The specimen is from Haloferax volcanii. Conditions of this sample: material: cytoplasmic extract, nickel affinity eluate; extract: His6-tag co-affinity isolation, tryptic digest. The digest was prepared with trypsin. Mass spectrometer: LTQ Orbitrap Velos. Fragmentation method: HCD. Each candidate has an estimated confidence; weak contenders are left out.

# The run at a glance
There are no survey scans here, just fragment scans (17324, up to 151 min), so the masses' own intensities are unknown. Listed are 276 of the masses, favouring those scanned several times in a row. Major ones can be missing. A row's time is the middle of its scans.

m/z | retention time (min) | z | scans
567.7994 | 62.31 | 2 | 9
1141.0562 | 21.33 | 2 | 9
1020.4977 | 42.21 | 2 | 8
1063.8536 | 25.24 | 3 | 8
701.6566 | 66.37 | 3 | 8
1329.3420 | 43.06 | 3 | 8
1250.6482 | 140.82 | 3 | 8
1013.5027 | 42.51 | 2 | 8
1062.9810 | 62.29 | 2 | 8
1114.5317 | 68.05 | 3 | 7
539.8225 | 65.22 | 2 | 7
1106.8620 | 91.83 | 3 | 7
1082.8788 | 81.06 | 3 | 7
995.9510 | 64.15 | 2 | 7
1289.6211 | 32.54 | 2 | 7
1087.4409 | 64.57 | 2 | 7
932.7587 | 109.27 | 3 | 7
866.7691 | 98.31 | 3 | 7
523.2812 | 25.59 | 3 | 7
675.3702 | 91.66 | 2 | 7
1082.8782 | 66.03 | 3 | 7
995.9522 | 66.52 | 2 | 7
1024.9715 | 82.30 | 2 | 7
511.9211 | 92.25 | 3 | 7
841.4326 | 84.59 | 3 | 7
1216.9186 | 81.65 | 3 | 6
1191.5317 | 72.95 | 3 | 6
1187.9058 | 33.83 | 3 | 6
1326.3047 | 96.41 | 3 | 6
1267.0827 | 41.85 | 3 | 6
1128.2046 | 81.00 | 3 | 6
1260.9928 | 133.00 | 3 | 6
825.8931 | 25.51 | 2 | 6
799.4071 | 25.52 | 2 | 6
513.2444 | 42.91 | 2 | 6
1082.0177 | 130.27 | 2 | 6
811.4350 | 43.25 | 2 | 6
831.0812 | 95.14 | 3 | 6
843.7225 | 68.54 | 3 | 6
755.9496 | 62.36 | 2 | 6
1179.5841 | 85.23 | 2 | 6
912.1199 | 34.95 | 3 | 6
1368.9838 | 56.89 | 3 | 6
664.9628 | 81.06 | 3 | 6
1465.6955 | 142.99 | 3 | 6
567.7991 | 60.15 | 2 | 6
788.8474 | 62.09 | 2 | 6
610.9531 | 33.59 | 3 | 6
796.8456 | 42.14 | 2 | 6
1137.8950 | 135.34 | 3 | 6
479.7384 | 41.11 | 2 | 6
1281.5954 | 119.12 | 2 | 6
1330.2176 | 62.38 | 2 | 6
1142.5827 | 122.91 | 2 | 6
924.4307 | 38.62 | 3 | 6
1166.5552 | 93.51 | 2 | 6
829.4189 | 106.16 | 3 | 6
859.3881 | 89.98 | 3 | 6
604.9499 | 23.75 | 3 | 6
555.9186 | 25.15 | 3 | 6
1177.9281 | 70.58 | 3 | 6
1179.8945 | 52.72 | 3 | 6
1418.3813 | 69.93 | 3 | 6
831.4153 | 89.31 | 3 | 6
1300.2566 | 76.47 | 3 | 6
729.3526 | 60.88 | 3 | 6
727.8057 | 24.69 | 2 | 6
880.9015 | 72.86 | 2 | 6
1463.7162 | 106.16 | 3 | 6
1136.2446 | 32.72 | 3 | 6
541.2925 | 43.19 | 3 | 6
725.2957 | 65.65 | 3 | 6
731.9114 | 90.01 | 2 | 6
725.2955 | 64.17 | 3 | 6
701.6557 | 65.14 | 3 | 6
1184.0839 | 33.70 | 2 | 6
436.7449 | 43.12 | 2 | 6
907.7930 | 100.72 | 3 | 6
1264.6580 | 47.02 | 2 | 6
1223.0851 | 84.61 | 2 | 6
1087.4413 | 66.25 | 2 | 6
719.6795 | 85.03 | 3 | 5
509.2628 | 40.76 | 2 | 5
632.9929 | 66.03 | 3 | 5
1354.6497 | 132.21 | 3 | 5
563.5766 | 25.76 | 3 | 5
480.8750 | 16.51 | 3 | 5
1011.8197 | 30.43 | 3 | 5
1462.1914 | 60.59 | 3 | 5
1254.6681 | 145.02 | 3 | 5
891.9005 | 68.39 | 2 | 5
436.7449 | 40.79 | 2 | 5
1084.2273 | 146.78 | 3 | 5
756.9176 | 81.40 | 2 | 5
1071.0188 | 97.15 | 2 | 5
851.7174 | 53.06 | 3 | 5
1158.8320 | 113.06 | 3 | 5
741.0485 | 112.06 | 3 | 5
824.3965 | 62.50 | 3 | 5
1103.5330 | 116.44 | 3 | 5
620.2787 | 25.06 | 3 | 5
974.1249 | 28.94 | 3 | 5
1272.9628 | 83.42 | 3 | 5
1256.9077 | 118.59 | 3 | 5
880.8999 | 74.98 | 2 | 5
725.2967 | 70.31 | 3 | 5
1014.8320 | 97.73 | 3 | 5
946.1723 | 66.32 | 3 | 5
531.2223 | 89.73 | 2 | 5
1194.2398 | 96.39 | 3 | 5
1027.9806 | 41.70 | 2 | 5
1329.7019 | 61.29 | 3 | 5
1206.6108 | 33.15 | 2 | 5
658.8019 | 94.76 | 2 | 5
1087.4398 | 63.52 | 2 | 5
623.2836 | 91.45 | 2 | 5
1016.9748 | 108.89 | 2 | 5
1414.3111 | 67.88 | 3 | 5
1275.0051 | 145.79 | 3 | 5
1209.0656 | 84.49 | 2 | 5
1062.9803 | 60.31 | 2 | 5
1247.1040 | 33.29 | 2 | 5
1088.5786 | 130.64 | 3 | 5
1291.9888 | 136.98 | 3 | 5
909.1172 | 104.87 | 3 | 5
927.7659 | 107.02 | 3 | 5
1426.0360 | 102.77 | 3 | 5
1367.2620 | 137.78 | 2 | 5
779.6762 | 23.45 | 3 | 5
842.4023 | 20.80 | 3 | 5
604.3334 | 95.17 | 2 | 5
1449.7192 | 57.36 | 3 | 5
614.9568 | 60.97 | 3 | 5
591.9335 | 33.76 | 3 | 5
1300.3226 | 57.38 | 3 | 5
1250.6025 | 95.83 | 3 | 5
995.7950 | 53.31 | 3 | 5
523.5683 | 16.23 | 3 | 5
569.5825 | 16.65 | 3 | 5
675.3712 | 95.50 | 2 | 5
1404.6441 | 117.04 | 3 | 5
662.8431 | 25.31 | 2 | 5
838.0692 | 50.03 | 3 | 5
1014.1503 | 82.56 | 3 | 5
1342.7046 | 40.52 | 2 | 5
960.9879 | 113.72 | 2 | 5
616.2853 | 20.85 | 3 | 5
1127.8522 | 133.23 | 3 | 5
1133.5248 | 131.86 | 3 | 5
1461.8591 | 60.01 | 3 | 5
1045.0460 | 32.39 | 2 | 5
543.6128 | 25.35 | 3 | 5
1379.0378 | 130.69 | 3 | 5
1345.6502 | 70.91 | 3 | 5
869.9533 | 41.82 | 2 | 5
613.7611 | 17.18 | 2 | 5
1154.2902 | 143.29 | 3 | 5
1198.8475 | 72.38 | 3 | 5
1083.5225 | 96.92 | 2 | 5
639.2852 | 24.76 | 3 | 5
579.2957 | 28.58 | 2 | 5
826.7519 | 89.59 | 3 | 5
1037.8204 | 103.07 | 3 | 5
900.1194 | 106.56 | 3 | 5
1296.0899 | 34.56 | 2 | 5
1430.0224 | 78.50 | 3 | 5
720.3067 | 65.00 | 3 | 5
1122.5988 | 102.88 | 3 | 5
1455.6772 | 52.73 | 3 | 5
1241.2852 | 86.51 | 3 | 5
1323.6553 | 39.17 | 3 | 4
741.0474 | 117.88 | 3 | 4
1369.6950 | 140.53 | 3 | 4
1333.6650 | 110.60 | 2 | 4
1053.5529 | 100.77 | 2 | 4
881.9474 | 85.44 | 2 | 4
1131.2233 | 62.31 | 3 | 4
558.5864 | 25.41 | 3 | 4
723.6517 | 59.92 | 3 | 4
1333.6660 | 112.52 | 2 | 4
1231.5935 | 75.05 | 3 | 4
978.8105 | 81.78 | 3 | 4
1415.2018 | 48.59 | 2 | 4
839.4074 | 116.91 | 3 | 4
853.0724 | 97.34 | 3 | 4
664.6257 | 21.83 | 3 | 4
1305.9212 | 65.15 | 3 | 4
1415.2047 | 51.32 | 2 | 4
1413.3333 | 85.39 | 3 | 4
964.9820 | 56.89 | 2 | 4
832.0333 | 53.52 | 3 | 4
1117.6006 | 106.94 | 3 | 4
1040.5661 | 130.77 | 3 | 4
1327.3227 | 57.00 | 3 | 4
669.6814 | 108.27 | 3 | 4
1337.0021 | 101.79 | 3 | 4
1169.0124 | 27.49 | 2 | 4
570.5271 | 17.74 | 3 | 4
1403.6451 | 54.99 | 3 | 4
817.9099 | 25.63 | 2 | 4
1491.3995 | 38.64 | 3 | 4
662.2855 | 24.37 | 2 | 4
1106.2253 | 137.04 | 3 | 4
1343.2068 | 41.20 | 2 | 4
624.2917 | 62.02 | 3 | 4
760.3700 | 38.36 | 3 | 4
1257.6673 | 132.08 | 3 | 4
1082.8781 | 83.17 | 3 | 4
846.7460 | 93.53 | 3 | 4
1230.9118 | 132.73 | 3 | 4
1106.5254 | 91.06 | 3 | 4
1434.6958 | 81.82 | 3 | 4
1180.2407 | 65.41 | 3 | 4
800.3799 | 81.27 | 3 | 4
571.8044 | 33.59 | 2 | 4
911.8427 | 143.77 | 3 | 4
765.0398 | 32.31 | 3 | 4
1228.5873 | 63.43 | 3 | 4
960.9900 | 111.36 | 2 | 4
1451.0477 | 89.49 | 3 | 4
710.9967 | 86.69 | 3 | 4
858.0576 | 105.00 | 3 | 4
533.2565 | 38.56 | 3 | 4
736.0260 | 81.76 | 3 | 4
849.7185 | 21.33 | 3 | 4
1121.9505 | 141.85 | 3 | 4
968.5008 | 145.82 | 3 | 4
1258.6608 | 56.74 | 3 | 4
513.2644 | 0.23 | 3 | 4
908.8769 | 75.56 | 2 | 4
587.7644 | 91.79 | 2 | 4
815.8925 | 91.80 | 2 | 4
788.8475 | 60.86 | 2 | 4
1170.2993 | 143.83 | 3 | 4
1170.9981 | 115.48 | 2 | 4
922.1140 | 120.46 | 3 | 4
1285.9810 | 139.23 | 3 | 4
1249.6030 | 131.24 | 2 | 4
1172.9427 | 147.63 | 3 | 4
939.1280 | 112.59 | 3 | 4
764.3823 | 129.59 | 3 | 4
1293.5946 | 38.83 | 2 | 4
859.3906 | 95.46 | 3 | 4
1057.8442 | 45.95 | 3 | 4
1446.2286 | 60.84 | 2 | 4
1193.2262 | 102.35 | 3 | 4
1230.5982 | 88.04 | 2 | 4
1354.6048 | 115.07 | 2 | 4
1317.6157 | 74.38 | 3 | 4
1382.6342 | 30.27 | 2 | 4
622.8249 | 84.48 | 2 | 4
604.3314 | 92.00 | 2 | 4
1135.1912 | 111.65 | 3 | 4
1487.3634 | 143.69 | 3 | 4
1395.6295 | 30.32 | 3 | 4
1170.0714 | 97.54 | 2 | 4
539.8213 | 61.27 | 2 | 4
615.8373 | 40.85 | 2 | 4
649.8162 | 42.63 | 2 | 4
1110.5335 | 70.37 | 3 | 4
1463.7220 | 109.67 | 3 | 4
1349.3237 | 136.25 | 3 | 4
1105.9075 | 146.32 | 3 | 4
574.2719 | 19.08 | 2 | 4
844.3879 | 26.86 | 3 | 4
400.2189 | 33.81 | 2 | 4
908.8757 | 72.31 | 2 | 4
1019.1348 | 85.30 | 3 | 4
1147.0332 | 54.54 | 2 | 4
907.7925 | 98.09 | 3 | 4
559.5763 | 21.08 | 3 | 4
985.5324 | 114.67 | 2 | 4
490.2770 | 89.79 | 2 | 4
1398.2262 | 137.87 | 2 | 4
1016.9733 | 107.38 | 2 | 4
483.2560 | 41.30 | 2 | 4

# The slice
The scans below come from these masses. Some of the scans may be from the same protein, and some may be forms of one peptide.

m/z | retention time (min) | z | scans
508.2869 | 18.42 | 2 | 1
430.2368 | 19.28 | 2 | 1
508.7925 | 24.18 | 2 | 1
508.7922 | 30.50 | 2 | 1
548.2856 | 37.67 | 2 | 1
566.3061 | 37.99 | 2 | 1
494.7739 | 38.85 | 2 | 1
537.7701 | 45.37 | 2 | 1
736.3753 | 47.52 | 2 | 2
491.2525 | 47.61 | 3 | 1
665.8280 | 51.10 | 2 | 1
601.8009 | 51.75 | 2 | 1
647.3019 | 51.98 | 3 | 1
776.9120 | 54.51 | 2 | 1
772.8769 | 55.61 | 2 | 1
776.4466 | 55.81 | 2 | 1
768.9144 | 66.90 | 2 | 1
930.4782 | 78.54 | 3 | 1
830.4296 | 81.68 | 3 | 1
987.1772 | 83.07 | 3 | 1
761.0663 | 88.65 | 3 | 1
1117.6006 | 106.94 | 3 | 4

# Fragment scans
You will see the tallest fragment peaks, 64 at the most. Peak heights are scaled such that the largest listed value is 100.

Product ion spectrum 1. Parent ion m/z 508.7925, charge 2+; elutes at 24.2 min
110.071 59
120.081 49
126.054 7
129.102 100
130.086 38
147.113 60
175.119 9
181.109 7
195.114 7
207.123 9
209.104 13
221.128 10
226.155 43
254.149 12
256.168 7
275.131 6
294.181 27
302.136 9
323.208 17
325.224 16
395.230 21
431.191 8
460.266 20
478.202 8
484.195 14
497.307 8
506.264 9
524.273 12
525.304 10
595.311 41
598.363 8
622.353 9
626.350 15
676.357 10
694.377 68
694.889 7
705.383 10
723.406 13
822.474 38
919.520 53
First choice: PPKVAETFK - confident
Fragment annotation:
mz,ion
120.081,imm(F)
129.102,y1-H2O+
130.086,y1-NH3+
147.113,y1+
195.114,b2+
226.155,PK internal
294.181,y2+
302.136,AET internal
323.208,b3+
325.224,PKV internal
395.230,y3+
460.266,y8++
506.264,y4-H2O+
524.273,y4+
525.304,PKVAE internal
595.311,y5+
622.353,b6+
626.350,PKVAET internal
694.377,y6+
723.406,b7+
822.474,y7+
919.520,y8+

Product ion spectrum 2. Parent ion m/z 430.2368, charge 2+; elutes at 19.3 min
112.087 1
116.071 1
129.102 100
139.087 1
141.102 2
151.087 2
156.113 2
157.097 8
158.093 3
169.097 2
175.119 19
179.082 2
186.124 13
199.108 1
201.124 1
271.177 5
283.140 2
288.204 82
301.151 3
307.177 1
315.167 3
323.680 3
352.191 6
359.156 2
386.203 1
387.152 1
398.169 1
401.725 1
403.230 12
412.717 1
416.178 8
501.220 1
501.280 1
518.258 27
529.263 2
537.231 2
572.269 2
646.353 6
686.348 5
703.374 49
First choice: GVGKDDIR - confident
Fragment annotation:
mz,ion
112.087,imm(R-NH3)
129.102,a2+
139.087,b2-H2O+
157.097,b2+
158.093,y1-NH3+
175.119,y1+
186.124,a3+
271.177,y2-NH3+
288.204,y2+
301.151,GKD internal
315.167,y5-NH3++
323.680,y5++
352.191,y6++
359.156,KDD internal
386.203,y3-NH3+
401.725,y7++
403.230,y3+
416.178,GKDD internal
518.258,y4+
572.269,b6+
646.353,y5+
686.348,y6-NH3+
703.374,y6+

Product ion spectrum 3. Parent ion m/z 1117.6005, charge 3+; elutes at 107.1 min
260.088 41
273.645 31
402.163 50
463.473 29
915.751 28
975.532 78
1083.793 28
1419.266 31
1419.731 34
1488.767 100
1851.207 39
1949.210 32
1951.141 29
First choice: SGDAAIVTVRPQKPLSIEPSSEIPELGSFAVR - tentative
Fragment annotation:
mz,ion
260.088,b3+
402.163,b5+
975.532,y9+
1488.767,y14+

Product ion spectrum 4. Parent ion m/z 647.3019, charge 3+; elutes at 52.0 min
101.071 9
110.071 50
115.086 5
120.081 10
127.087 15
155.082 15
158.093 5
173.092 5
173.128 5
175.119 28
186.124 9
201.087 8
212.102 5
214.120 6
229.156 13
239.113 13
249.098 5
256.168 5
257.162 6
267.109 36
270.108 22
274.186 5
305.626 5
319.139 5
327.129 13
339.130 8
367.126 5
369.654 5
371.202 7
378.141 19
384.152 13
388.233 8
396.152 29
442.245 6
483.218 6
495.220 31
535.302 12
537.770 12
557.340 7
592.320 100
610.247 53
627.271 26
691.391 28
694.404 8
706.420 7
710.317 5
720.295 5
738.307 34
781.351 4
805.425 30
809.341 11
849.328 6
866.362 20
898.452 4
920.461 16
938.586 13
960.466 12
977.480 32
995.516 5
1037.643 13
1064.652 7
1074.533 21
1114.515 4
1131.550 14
First choice: HEEVDQAGPGDNVGFNVR - confident
Fragment annotation:
mz,ion
101.071,imm(Q)
110.071,imm(H)
120.081,imm(F)
127.087,GP-CO internal
155.082,GP internal
158.093,y1-NH3+
175.119,y1+
186.124,NV-CO internal
212.102,GPG internal
214.120,NV internal
239.113,a2+
249.098,b2-H2O+
257.162,y2-NH3+
267.109,b2+
270.108,PGD internal
274.186,y2+
305.626,b5++
319.139,GFN internal
327.129,GPGD internal
369.654,b6++
371.202,y3-NH3+
378.141,b3-H2O+
384.152,PGDN internal
388.233,y3+
396.152,b3+
483.218,PGDNV internal
495.220,b4+
535.302,y4+
537.770,y10++
592.320,y5+
610.247,b5+
691.391,y6+
720.295,b6-H2O+
738.307,b6+
781.351,a7+
805.425,y7+
809.341,b7+
849.328,b8-NH3+
866.362,b8+
920.461,y8+
977.480,y9+
1074.533,y10+
1114.515,y11-NH3+
1131.550,y11+

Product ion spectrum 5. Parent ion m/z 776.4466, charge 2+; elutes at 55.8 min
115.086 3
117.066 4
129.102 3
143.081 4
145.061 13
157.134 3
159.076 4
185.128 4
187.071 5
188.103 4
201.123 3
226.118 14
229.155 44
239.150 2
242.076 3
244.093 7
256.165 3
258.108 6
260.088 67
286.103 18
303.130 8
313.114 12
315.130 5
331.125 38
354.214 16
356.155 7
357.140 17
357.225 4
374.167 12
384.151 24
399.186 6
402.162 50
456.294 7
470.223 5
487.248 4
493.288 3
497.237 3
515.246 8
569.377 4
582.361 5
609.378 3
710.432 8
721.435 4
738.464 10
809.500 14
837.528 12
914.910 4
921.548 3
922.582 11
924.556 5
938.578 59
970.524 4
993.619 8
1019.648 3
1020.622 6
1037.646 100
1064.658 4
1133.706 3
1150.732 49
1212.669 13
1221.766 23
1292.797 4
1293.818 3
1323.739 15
First choice: SGDAAIVTVRPQKPL - confident
Fragment annotation:
mz,ion
115.086,AA-CO internal
117.066,a2+
143.081,AA internal
145.061,b2+
157.134,AI-CO internal
159.076,DA-CO internal
185.128,AI internal
187.071,DA internal
201.123,VT internal
226.118,PQ internal
229.155,y2+
242.076,b3-H2O+
244.093,GDA internal
256.165,AAI internal
258.108,DAA internal
260.088,b3+
303.130,a4+
313.114,b4-H2O+
315.130,GDAA internal
331.125,b4+
354.214,PQK internal
357.225,TVR internal
374.167,a5+
384.151,b5-H2O+
402.162,b5+
456.294,VTVR internal
487.248,a6+
497.237,b6-H2O+
515.246,b6+
582.361,y5+
721.435,y6-NH3+
738.464,y6+
837.528,y7+
921.548,y8-NH3+
938.578,y8+
970.524,b10+
1020.622,y9-NH3+
1037.646,y9+
1133.706,y10-NH3+
1150.732,y10+
1221.766,y11+
1292.797,y12+
1323.739,b13+

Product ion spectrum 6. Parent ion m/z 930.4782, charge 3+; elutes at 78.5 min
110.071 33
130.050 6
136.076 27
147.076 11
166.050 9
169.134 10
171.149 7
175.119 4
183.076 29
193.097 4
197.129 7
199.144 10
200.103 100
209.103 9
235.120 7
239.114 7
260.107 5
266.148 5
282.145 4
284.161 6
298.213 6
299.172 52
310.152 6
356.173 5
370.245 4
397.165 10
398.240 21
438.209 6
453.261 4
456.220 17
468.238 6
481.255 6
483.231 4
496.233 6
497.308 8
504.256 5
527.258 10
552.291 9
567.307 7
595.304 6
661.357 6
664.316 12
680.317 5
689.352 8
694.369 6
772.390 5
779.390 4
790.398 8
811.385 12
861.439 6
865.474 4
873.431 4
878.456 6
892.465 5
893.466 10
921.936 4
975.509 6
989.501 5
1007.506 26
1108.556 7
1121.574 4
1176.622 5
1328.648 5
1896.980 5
First choice: AQVVVMQHPSVITAGYTPVFHAHTAQ - confident
Fragment annotation:
mz,ion
110.071,imm(H)
130.050,y1-NH3+
136.076,imm(Y)
147.076,y1+
169.134,PV-CO internal
171.149,VV-CO internal
183.076,b2-NH3+
197.129,PV internal
199.144,VV internal
200.103,b2+
209.103,HA internal
235.120,HP internal
239.114,HT internal
260.107,MQ internal
266.148,PSV-H2O internal
282.145,b3-NH3+
284.161,PSV internal
298.213,VVV internal
299.172,b3+
310.152,AHT internal
356.173,FHA internal
370.245,a4+
397.165,MQH internal
398.240,b4+
438.209,y4-H2O+
456.220,y4+
481.255,PVFH internal
496.233,VMQH internal
497.308,b5+
504.256,y9++
527.258,y5+
552.291,PVFHA internal
664.316,y6+
689.352,PVFHAH internal
811.385,y7+
865.474,a8+
893.466,b8+
989.501,y9-H2O+
1007.506,y9+
1108.556,y10+
1176.622,b11+
1328.648,y12+

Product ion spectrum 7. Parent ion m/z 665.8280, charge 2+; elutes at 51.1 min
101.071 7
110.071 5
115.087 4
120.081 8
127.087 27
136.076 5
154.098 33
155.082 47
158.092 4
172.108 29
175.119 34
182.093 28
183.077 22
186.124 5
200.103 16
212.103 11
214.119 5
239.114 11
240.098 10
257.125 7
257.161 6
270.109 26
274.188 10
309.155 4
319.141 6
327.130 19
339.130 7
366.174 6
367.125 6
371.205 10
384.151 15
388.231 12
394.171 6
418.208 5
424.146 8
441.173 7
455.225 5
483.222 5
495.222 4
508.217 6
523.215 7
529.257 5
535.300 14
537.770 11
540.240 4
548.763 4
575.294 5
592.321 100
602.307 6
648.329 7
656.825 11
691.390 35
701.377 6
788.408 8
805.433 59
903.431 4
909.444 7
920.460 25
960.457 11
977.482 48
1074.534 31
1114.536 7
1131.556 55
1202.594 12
Against scan 4, the neutral mass is about 609.24 Da lighter. Shared peaks include that scan's y5+, y6+, y7+, y8+, y9+, y10+, y10++ and y11+. Shifted by that mass: that scan's b7+ to 200.103 (b2+ here), b8+ to 257.125 (b3+ here).
First choice: QAGPGDNVGFNVR - confident
Fragment annotation:
mz,ion
101.071,a1+
120.081,imm(F)
127.087,GP-CO internal
155.082,GP internal
158.092,y1-NH3+
172.108,a2+
175.119,y1+
182.093,b2-H2O+
183.077,b2-NH3+
186.124,NV-CO internal
200.103,b2+
212.103,GPG internal
214.119,NV internal
239.114,b3-H2O+
240.098,b3-NH3+
257.125,b3+
257.161,y2-NH3+
270.109,PGD internal
274.188,y2+
319.141,GFN internal
327.130,GPGD internal
371.205,y3-NH3+
384.151,PGDN internal
388.231,y3+
394.171,b5-NH3+
418.208,NVGF internal
483.222,PGDNV internal
508.217,b6-H2O+
529.257,y10-NH3++
535.300,y4+
537.770,y10++
540.240,PGDNVG internal
575.294,y5-NH3+
592.321,y5+
656.825,parent-H2O++
691.390,y6+
788.408,y7-NH3+
805.433,y7+
903.431,y8-NH3+
920.460,y8+
960.457,y9-NH3+
977.482,y9+
1074.534,y10+
1114.536,y11-NH3+
1131.556,y11+
1202.594,y12+

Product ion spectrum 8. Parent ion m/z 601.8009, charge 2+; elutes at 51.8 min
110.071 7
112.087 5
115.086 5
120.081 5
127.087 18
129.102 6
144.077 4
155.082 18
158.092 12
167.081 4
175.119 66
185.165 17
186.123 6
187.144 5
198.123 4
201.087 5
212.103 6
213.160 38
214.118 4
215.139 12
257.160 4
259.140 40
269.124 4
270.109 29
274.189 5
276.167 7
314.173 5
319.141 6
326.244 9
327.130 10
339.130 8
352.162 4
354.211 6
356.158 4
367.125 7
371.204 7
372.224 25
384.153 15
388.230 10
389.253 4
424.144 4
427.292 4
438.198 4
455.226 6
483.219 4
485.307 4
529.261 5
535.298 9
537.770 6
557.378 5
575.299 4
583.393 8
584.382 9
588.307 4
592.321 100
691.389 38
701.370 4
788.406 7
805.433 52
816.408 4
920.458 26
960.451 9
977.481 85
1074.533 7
Against scan 7, this peptide measures about 128.05 Da lighter. The peaks in common include scan 7's y4+, y5+, y6+, y7+, y8+, y9+, y10+ and y10++.
First choice: AGPGDNVGFNVR - confident
Fragment annotation:
mz,ion
112.087,imm(R-NH3)
120.081,imm(F)
127.087,GP-CO internal
155.082,GP internal
158.092,y1-NH3+
175.119,y1+
186.123,NV-CO internal
198.123,a3+
212.103,GPG internal
214.118,NV internal
257.160,y2-NH3+
270.109,PGD internal
274.189,y2+
319.141,GFN internal
327.130,GPGD internal
371.204,y3-NH3+
384.153,PGDN internal
388.230,y3+
483.219,PGDNV internal
529.261,y10-NH3++
535.298,y4+
537.770,y10++
575.299,y5-NH3+
592.321,y5+
691.389,y6+
788.406,y7-NH3+
805.433,y7+
920.458,y8+
960.451,y9-NH3+
977.481,y9+
1074.533,y10+

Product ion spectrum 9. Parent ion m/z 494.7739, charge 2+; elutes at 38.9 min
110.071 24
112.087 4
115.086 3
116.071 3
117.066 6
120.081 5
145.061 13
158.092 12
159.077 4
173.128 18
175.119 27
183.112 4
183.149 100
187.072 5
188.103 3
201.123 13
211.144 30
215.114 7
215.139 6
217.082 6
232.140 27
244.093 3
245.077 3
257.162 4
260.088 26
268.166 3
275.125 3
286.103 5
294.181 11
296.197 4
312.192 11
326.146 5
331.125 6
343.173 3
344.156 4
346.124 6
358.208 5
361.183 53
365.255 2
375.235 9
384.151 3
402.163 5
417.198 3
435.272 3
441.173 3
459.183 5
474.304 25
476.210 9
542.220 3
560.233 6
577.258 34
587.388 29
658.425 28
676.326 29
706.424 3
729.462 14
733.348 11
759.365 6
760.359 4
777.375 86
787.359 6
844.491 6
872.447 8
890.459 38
Against scan 5, the neutral mass is about 563.35 Da lighter. The peaks in common include that scan's b2+, b3+, b4+ and b5+. Moved by the same mass: scan 5's y6+ to 175.119 (y1+ here), y8+ to 375.235 (y3+ here), y9+ to 474.304 (y4+ here), y10+ to 587.388 (y5+ here), y11+ to 658.425 (y6+ here).
First choice: SGDAAIVTVR - confident
Fragment annotation:
mz,ion
112.087,imm(R-NH3)
117.066,a2+
145.061,b2+
158.092,y1-NH3+
175.119,y1+
244.093,GDA internal
257.162,y2-NH3+
260.088,b3+
331.125,b4+
358.208,y3-NH3+
375.235,y3+
384.151,b5-H2O+
402.163,b5+
474.304,y4+
587.388,y5+
658.425,y6+
729.462,y7+
844.491,y8+

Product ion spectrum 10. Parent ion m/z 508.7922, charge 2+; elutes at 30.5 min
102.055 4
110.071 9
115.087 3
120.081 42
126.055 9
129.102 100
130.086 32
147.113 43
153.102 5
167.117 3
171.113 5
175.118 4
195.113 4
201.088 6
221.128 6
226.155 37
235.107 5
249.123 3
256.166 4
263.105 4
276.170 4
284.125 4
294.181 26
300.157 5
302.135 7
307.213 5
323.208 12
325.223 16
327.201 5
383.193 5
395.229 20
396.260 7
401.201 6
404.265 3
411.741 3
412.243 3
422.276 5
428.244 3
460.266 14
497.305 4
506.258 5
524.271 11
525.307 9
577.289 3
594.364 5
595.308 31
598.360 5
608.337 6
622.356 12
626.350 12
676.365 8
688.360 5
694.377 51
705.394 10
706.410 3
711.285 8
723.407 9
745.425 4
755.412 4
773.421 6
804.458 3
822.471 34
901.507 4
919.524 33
Same precursor as scan 1, but 6 min later. Recurring here: scan 1's y2+, y3+, y4+, y5+, y6+, y7+, y8+ and y8++.
First choice: PPKVAETFK - confident
Fragment annotation:
mz,ion
102.055,imm(E)
120.081,imm(F)
129.102,y1-H2O+
130.086,y1-NH3+
147.113,y1+
167.117,a2+
171.113,VA internal
195.113,b2+
201.088,AE internal
221.128,TF-CO internal
226.155,PK internal
249.123,TF internal
276.170,y2-H2O+
284.125,AET-H2O internal
294.181,y2+
300.157,VAE internal
302.135,AET internal
323.208,b3+
325.223,PKV internal
395.229,y3+
396.260,PKVA internal
401.201,VAET internal
404.265,b4-H2O+
411.741,y7++
412.243,y7++ M+1
422.276,b4+
460.266,y8++
506.258,y4-H2O+
524.271,y4+
525.307,PKVAE internal
594.364,a6+
595.308,y5+
622.356,b6+
626.350,PKVAET internal
676.365,y6-H2O+
694.377,y6+
705.394,b7-H2O+
723.407,b7+
804.458,y7-H2O+
822.471,y7+
901.507,y8-H2O+
919.524,y8+

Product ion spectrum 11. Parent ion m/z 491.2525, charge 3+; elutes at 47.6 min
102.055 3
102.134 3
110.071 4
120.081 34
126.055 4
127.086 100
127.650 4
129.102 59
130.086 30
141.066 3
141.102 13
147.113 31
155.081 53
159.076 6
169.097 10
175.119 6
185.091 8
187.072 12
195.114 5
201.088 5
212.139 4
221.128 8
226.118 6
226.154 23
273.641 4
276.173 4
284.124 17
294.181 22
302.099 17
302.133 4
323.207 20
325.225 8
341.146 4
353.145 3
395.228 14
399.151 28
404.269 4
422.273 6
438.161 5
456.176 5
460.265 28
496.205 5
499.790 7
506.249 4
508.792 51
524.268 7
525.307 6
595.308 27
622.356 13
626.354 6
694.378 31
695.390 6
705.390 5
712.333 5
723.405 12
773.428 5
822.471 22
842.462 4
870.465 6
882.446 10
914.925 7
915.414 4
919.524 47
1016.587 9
Against scan 1, the neutral mass is about 455.17 Da heavier. The peaks in common include scan 1's y2+, y3+, y4+, y5+, y6+, y7+, y8+ and y8++.
First choice: GPADDPPKVAETFK - confident
Fragment annotation:
mz,ion
102.055,imm(E)
120.081,imm(F)
127.086,a2+
129.102,y1-H2O+
130.086,y1-NH3+
141.102,PA-CO internal
147.113,y1+
155.081,b2+
159.076,AD-CO internal
169.097,PA internal
187.072,AD internal
195.114,PP internal
201.088,AE internal
226.118,b3+
226.154,PK internal
284.124,PAD internal
294.181,y2+
302.099,ADD internal
302.133,AET internal
323.207,PPK internal
325.225,PKV internal
341.146,b4+
395.228,y3+
399.151,PADD internal
422.273,PPKV internal
438.161,b5-H2O+
456.176,b5+
460.265,y8++
496.205,PADDP internal
499.790,y9-H2O++
508.792,y9++
524.268,y4+
525.307,PKVAE internal
595.308,y5+
622.356,PPKVAE internal
626.354,PKVAET internal
694.378,y6+
822.471,y7+
919.524,y8+

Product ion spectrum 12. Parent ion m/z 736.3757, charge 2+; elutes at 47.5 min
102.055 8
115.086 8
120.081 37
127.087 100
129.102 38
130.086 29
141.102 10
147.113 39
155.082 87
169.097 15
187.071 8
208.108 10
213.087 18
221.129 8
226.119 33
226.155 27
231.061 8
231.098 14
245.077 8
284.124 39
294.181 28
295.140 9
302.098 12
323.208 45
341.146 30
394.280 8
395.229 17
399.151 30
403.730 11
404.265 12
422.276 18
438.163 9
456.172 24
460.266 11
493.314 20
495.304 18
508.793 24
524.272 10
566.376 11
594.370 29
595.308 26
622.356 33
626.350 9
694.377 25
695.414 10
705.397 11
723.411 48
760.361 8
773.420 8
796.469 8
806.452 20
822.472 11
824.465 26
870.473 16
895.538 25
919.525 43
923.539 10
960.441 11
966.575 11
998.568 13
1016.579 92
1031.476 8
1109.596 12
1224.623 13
The same neutral mass as scan 11, in a different charge state and at about the same time. Shared peaks include that scan's y3+, y4+, y5+, y6+, y7+, y8+, y8++ and y9++.
First choice: GPADDPPKVAETFK - confident
Fragment annotation:
mz,ion
102.055,imm(E)
120.081,imm(F)
127.087,a2+
129.102,y1-H2O+
130.086,y1-NH3+
141.102,PA-CO internal
147.113,y1+
155.082,b2+
169.097,PA internal
187.071,AD internal
208.108,b3-H2O+
213.087,DP internal
226.119,b3+
226.155,PK internal
231.061,DD internal
231.098,ET internal
284.124,PAD internal
294.181,y2+
302.098,ADD internal
323.208,PPK internal
341.146,b4+
395.229,y3+
399.151,PADD internal
422.276,PPKV internal
438.163,b5-H2O+
456.172,b5+
460.266,y8++
493.314,PPKVA internal
508.793,y9++
524.272,y4+
595.308,y5+
622.356,PPKVAE internal
626.350,PKVAET internal
694.377,y6+
760.361,b8-H2O+
822.472,y7+
919.525,y8+
998.568,y9-H2O+
1016.579,y9+

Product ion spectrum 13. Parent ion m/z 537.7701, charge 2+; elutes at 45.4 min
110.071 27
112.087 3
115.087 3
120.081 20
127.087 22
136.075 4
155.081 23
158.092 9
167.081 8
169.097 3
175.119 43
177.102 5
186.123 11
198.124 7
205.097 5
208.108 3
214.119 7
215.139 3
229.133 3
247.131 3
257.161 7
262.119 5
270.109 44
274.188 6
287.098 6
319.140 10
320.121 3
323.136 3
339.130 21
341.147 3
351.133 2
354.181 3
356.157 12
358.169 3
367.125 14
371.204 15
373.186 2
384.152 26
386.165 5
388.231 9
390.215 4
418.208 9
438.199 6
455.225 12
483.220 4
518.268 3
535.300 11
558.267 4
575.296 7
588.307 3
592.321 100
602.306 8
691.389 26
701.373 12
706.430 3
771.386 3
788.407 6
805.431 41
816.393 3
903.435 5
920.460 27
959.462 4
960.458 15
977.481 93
Relative to scan 8, this peptide measures about 128.06 Da lighter. Recurring here: scan 8's y2+, y3+, y4+, y5+, y6+, y7+, y8+ and y9+.
First choice: PGDNVGFNVR - confident
Fragment annotation:
mz,ion
112.087,imm(R-NH3)
120.081,imm(F)
127.087,a2+
155.081,b2+
158.092,y1-NH3+
175.119,y1+
177.102,GF-CO internal
186.123,NV-CO internal
205.097,GF internal
214.119,NV internal
257.161,y2-NH3+
262.119,FN internal
270.109,b3+
274.188,y2+
287.098,GDN internal
319.140,GFN internal
356.157,a4+
367.125,b4-NH3+
371.204,y3-NH3+
384.152,b4+
386.165,GDNV internal
388.231,y3+
418.208,NVGF internal
455.225,a5+
483.220,b5+
518.268,y4-NH3+
535.300,y4+
575.296,y5-NH3+
592.321,y5+
691.389,y6+
788.407,y7-NH3+
805.431,y7+
903.435,y8-NH3+
920.460,y8+
959.462,y9-H2O+
960.458,y9-NH3+
977.481,y9+

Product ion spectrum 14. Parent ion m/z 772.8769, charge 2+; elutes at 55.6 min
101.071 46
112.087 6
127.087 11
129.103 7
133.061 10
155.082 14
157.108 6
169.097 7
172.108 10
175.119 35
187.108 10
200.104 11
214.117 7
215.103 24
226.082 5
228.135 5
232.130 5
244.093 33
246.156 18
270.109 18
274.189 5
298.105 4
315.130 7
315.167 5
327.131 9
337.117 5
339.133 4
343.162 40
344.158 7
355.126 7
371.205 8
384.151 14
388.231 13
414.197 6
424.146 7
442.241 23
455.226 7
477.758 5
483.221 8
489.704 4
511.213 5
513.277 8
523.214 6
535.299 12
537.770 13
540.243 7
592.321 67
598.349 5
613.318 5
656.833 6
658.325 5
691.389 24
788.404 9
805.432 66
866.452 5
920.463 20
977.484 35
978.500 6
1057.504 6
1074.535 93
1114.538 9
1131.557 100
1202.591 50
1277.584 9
Relative to scan 7, the neutral mass is about 214.10 Da heavier. The peaks in common include scan 7's y6+, y7+, y8+, y9+, y10+, y10++, y11+ and y12+. Shifted by that mass: that scan's b2+ to 414.197 (b4+ here).
First choice: VDQAGPGDNVGFNVR - confident
Fragment annotation:
mz,ion
101.071,imm(Q)
112.087,imm(R-NH3)
127.087,GP-CO internal
155.082,GP internal
157.108,y1-H2O+
172.108,QA-CO internal
175.119,y1+
187.108,a2+
200.104,QA internal
214.117,NV internal
215.103,b2+
244.093,DQ internal
270.109,PGD internal
274.189,y2+
315.130,DQA internal
315.167,a3+
327.131,GPGD internal
343.162,b3+
371.205,y3-NH3+
384.151,PGDN internal
388.231,y3+
414.197,b4+
483.221,PGDNV internal
535.299,y4+
537.770,y10++
540.243,PGDNVG internal
592.321,y5+
691.389,y6+
788.404,y7-NH3+
805.432,y7+
920.463,y8+
977.484,y9+
1057.504,y10-NH3+
1074.535,y10+
1114.538,y11-NH3+
1131.557,y11+
1202.591,y12+

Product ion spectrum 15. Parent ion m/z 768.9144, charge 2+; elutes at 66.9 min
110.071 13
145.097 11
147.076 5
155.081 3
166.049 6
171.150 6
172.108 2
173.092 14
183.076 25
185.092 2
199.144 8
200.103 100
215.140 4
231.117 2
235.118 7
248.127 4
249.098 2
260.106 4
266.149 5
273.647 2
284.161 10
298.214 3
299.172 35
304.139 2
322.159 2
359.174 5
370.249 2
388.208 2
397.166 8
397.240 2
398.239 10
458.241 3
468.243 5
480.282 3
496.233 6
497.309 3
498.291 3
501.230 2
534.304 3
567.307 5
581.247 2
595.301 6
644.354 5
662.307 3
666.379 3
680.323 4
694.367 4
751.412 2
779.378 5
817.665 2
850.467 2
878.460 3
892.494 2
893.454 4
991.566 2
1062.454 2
Against scan 6, the neutral mass is about 1252.60 Da lighter. The peaks in common include scan 6's b2+, b3+, b4+, b5+ and b8+.
First choice: AQVVVMQHPSVITAG - confident
Fragment annotation:
mz,ion
110.071,imm(H)
145.097,TA-CO internal
147.076,y2+
155.081,TA-H2O internal
171.150,VV-CO internal
172.108,a2+
173.092,TA internal
183.076,b2-NH3+
185.092,PS internal
199.144,VV internal
200.103,b2+
215.140,IT internal
231.117,VM internal
235.118,HP internal
248.127,y3+
260.106,MQ internal
266.149,PSV-H2O internal
284.161,PSV internal
298.214,VVV internal
299.172,b3+
359.174,VMQ internal
397.166,MQH internal
398.239,b4+
458.241,VVMQ internal
480.282,b5-NH3+
496.233,VMQH internal
497.309,b5+
498.291,PSVIT internal
644.354,y7+
893.454,b8+

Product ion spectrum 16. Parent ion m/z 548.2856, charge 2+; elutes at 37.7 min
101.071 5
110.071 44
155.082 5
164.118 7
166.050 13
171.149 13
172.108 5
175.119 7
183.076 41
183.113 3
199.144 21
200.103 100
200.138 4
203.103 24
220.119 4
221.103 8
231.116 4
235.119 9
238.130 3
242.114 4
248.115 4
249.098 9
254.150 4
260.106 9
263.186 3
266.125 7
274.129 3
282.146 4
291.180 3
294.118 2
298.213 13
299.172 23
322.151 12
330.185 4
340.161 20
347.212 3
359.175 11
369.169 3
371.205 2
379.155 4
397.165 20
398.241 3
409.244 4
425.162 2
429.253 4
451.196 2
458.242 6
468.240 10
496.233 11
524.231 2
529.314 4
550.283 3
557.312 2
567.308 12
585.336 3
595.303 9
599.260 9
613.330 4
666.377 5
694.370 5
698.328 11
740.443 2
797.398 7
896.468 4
Compared with scan 15, the neutral mass is about 441.26 Da lighter. The peaks in common include that scan's b2+, b3+ and b4+. Shifted by that mass: that scan's y7+ to 203.103 (y2+ here).
First choice: AQVVVMQHPS - confident
Fragment annotation:
mz,ion
101.071,imm(Q)
110.071,imm(H)
171.149,VV-CO internal
172.108,a2+
183.076,b2-NH3+
199.144,VV internal
200.103,b2+
203.103,y2+
231.116,VM internal
235.119,HP internal
238.130,QH-CO internal
260.106,MQ internal
266.125,QH internal
282.146,b3-NH3+
298.213,VVV internal
299.172,b3+
322.151,y3-H2O+
330.185,VVM internal
340.161,y3+
359.175,VMQ internal
397.165,MQH internal
398.241,b4+
429.253,VVVM internal
451.196,y4-NH3+
458.242,VVMQ internal
496.233,VMQH internal
599.260,y5+
698.328,y6+
797.398,y7+
896.468,y8+

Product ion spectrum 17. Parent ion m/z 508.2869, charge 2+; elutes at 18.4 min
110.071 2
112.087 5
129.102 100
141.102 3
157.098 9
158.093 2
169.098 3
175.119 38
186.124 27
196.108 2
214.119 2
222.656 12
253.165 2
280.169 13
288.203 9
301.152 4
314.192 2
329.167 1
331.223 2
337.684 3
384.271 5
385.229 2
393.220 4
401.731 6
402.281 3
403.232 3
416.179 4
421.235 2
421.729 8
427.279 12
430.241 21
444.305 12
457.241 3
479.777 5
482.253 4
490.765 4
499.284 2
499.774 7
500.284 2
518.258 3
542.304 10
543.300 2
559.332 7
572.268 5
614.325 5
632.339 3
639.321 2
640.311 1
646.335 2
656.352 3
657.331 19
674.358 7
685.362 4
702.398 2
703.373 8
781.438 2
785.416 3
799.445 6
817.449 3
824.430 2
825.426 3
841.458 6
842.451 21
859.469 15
Relative to scan 2, this peptide measures about 156.10 Da heavier. Shared peaks include that scan's b2+, b6+ and y1+. Shifted by that mass, divided by the ion's charge: scan 2's y2+ to 444.305 (y3+ here), y3+ to 559.332 (y4+ here), y4+ to 674.358 (y5+ here), y5++ to 401.731 (y6++ here), y6+ to 859.469 (y7+ here).
First choice: GVGKDDIRR - confident
Fragment annotation:
mz,ion
112.087,imm(R-NH3)
129.102,a2+
157.098,b2+
158.093,y1-NH3+
175.119,y1+
186.124,a3+
196.108,b3-H2O+
214.119,b3+
280.169,y4++
301.152,GKD internal
314.192,y2-NH3+
329.167,y5-NH3++
331.223,y2+
337.684,y5++
393.220,y6-NH3++
401.731,y6++
416.179,GKDD internal
421.235,b8++
421.729,y7-NH3++
427.279,y3-NH3+
430.241,y7++
444.305,y3+
457.241,b5+
479.777,y8++
499.284,parent-H2O++
499.774,parent-NH3++
542.304,y4-NH3+
559.332,y4+
572.268,b6+
656.352,y5-H2O+
657.331,y5-NH3+
674.358,y5+
685.362,b7+
824.430,b8-NH3+
841.458,b8+
842.451,y7-NH3+
859.469,y7+

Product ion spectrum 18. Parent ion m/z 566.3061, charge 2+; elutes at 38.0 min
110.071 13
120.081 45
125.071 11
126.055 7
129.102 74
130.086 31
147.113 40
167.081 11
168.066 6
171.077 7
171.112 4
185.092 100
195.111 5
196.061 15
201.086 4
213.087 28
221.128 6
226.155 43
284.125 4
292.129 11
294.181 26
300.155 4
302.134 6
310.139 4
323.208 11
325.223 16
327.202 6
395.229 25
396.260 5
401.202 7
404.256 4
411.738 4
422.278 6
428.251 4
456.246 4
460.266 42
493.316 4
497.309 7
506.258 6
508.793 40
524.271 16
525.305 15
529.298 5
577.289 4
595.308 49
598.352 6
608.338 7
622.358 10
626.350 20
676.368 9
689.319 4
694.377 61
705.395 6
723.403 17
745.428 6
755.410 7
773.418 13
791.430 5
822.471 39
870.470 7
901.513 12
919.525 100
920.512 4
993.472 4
Compared with scan 1, the neutral mass is about 115.03 Da heavier. Shared peaks include scan 1's y2+, y3+, y4+, y5+, y6+, y7+, y8+ and y8++. Shifted by that mass: scan 1's b2+ to 310.139 (b3+ here).
First choice: DPPKVAETFK - confident
Fragment annotation:
mz,ion
120.081,imm(F)
129.102,y1-H2O+
130.086,y1-NH3+
147.113,y1+
171.112,VA internal
185.092,a2+
195.111,PP internal
201.086,AE internal
213.087,b2+
226.155,PK internal
284.125,AET-H2O internal
292.129,b3-H2O+
294.181,y2+
300.155,VAE internal
302.134,AET internal
310.139,b3+
323.208,PPK internal
325.223,PKV internal
395.229,y3+
396.260,PKVA internal
401.202,VAET internal
411.738,y7++
422.278,PPKV internal
428.251,KVAE internal
460.266,y8++
493.316,PPKVA internal
506.258,y4-H2O+
508.793,y9++
524.271,y4+
525.305,PKVAE internal
595.308,y5+
608.338,b6+
622.358,PPKVAE internal
626.350,PKVAET internal
676.368,y6-H2O+
694.377,y6+
822.471,y7+
901.513,y8-H2O+
919.525,y8+

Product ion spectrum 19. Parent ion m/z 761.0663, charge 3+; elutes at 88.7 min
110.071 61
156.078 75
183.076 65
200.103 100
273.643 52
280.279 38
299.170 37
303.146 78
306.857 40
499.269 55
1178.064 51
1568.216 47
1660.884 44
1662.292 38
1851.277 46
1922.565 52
Compared with scan 6, the neutral mass is about 508.24 Da lighter. Shared peaks include that scan's b2+ and b3+. Shifted by that mass: that scan's y6+ to 156.078 (y1+ here), y7+ to 303.146 (y2+ here), y9+ to 499.269 (y4+ here).
First choice: AQVVVMQHPSVITAGYTPVFH - fairly confident
Fragment annotation:
mz,ion
110.071,imm(H)
156.078,y1+
183.076,b2-NH3+
200.103,b2+
299.170,b3+
303.146,y2+
499.269,y4+

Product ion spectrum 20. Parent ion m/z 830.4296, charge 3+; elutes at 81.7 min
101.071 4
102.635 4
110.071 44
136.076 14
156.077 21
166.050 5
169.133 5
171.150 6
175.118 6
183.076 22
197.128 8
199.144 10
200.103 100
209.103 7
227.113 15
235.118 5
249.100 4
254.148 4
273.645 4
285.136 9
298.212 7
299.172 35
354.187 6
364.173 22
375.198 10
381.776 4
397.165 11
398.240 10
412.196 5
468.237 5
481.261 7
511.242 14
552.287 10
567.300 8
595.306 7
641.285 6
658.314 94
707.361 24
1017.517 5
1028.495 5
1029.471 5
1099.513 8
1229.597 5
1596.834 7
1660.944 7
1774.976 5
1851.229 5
Relative to scan 19, the neutral mass is about 208.09 Da heavier. Shared peaks include scan 19's b2+, b3+ and y1+. Shifted by that mass: that scan's y2+ to 511.242 (y4+ here), y4+ to 707.361 (y6+ here).
First choice: AQVVVMQHPSVITAGYTPVFHAH - confident
Fragment annotation:
mz,ion
101.071,imm(Q)
110.071,imm(H)
136.076,imm(Y)
156.077,y1+
169.133,PV-CO internal
171.150,VV-CO internal
183.076,b2-NH3+
197.128,PV internal
199.144,VV internal
200.103,b2+
209.103,y2-H2O+
227.113,y2+
235.118,HP internal
285.136,FH internal
298.212,VVV internal
299.172,b3+
354.187,y6++
364.173,y3+
397.165,MQH internal
398.240,b4+
511.242,y4+
707.361,y6+
1028.495,y9+

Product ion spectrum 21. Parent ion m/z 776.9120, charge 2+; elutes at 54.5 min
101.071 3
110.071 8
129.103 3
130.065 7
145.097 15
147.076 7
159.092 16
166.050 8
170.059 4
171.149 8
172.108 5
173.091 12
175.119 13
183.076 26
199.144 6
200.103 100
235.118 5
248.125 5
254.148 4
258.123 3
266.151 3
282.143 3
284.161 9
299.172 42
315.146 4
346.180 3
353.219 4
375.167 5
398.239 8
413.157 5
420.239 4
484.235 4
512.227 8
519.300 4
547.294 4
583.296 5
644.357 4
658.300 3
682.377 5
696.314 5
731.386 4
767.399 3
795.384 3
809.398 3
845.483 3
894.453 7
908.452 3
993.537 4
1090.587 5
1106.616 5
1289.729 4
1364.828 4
Compared with scan 15, this peptide measures about 16.00 Da heavier. Recurring here: scan 15's b2+, b3+, b4+, y2+, y3+ and y7+.
First choice: AQVVVM(+15.99)QHPSVITAG - leaning
Fragment annotation:
mz,ion
101.071,imm(Q)
110.071,imm(H)
145.097,TA-CO internal
147.076,y2+
171.149,VV-CO internal
172.108,a2+
173.091,TA internal
183.076,b2-NH3+
199.144,VV internal
200.103,b2+
235.118,HP internal
248.125,y3+
266.151,PSV-H2O internal
282.143,b3-NH3+
284.161,PSV internal
299.172,b3+
346.180,VVM(+15.99) internal
375.167,VM(+15.99)Q internal
398.239,b4+
413.157,M(+15.99)QH internal
512.227,VM(+15.99)QH internal
644.357,y7+

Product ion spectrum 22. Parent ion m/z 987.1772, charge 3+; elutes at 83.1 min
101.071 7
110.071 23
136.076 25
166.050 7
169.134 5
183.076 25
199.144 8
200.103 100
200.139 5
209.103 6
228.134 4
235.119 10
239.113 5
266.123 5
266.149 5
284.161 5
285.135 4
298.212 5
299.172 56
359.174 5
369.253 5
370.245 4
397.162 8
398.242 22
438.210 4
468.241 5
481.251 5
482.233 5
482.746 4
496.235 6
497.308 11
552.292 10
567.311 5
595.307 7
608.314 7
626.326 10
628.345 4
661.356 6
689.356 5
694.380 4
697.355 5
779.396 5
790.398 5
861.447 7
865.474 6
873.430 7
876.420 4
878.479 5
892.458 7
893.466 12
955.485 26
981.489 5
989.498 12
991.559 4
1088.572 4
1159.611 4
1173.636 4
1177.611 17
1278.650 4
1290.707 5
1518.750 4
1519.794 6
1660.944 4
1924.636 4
Relative to scan 6, this peptide measures about 170.10 Da heavier. Shared peaks include that scan's b2+, b3+, b4+, b5+ and b8+. Moved by the same mass: scan 6's y4+ to 626.326 (y6+ here), y7+ to 981.489 (y9+ here), y9+ to 1177.611 (y11+ here), y10+ to 1278.650 (y12+ here).
First choice: AQVVVMQHPSVITAGYTPVFHAHTAQVA - fairly confident
Fragment annotation:
mz,ion
101.071,imm(Q)
110.071,imm(H)
136.076,imm(Y)
183.076,b2-NH3+
199.144,VV internal
200.103,b2+
200.139,QV-CO internal
209.103,HA internal
228.134,QV internal
235.119,HP internal
239.113,HT internal
266.123,QH internal
266.149,PSV-H2O internal
284.161,PSV internal
285.135,FH internal
298.212,VVV internal
299.172,b3+
359.174,VMQ internal
370.245,a4+
397.162,MQH internal
398.242,b4+
438.210,HTAQ internal
496.235,VMQH internal
497.308,b5+
552.292,PVFHA internal
608.314,y6-H2O+
626.326,y6+
628.345,b6+
689.356,PVFHAH internal
865.474,a8+
892.458,y17++
893.466,b8+
981.489,y9+
1177.611,y11+
1278.650,y12+

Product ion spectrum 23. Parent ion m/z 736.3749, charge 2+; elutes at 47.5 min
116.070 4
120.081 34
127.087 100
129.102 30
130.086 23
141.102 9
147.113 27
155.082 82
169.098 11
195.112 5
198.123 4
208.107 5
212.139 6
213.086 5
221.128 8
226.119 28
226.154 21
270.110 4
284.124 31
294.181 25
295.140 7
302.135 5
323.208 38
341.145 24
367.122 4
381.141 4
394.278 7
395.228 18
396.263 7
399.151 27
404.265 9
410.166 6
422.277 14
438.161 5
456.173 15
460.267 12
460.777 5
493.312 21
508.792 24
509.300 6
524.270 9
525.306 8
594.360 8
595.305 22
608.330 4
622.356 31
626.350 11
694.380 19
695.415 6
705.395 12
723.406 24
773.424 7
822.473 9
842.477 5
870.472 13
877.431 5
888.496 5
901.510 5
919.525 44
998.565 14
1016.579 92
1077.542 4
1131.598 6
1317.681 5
The same neutral mass as scan 11, in a different charge state and at about the same time. Shared peaks include that scan's y3+, y4+, y5+, y6+, y7+, y8+, y8++ and y9++.
First choice: GPADDPPKVAETFK - confident
Fragment annotation:
mz,ion
120.081,imm(F)
127.087,a2+
129.102,y1-H2O+
130.086,y1-NH3+
141.102,PA-CO internal
147.113,y1+
155.082,b2+
169.098,PA internal
195.112,PP internal
198.123,a3+
208.107,b3-H2O+
213.086,DP internal
226.119,b3+
226.154,PK internal
284.124,PAD internal
294.181,y2+
302.135,AET internal
323.208,PPK internal
341.145,b4+
395.228,y3+
396.263,PKVA internal
399.151,PADD internal
422.277,PPKV internal
438.161,b5-H2O+
456.173,b5+
460.267,y8++
493.312,PPKVA internal
508.792,y9++
524.270,y4+
525.306,PKVAE internal
595.305,y5+
622.356,PPKVAE internal
626.350,PKVAET internal
694.380,y6+
822.473,y7+
901.510,y8-H2O+
919.525,y8+
998.565,y9-H2O+
1016.579,y9+
1131.598,y10+
1317.681,y12+

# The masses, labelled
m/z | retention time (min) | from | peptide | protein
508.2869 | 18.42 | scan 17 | GVGKDDIRR | tuf
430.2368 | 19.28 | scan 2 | GVGKDDIR | tuf
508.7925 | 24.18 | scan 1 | PPKVAETFK | tuf
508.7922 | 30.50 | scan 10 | PPKVAETFK | tuf
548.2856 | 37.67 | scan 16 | AQVVVMQHPS | tuf
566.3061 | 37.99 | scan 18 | DPPKVAETFK | tuf
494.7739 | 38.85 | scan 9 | SGDAAIVTVR | tuf
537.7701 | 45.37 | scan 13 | PGDNVGFNVR | tuf
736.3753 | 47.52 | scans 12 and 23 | GPADDPPKVAETFK | tuf
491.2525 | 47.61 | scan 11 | GPADDPPKVAETFK | tuf
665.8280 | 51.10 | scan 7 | QAGPGDNVGFNVR | tuf
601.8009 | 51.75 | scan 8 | AGPGDNVGFNVR | tuf
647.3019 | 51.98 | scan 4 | HEEVDQAGPGDNVGFNVR | tuf
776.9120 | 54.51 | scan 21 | AQVVVM(+15.99)QHPSVITAG (uncertain) | tuf, if the peptide is right
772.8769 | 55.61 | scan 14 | VDQAGPGDNVGFNVR | tuf
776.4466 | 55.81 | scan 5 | SGDAAIVTVRPQKPL | tuf
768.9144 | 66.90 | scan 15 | AQVVVMQHPSVITAG | tuf
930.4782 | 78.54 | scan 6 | AQVVVMQHPSVITAGYTPVFHAHTAQ | tuf
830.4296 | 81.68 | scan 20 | AQVVVMQHPSVITAGYTPVFHAH | tuf
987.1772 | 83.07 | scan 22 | AQVVVMQHPSVITAGYTPVFHAHTAQVA | tuf
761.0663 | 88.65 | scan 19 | AQVVVMQHPSVITAGYTPVFH | tuf
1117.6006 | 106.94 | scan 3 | SGDAAIVTVRPQKPLSIEPSSEIPELGSFAVR (uncertain) | tuf, if the peptide is right

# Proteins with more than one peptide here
- Scans 1, 2, 4, 5, 6, 7, 8, 9, 10, 11, 12, 13, 14, 15, 16, 17, 18, 19, 20, 22 and 23: 18 peptides of Elongation factor 1-alpha (tuf, A0A6C0USX6). These scans cover residues 274-300, 305-346 and 373-387 of its 421 residues. Scans 3 and 21 may belong here too.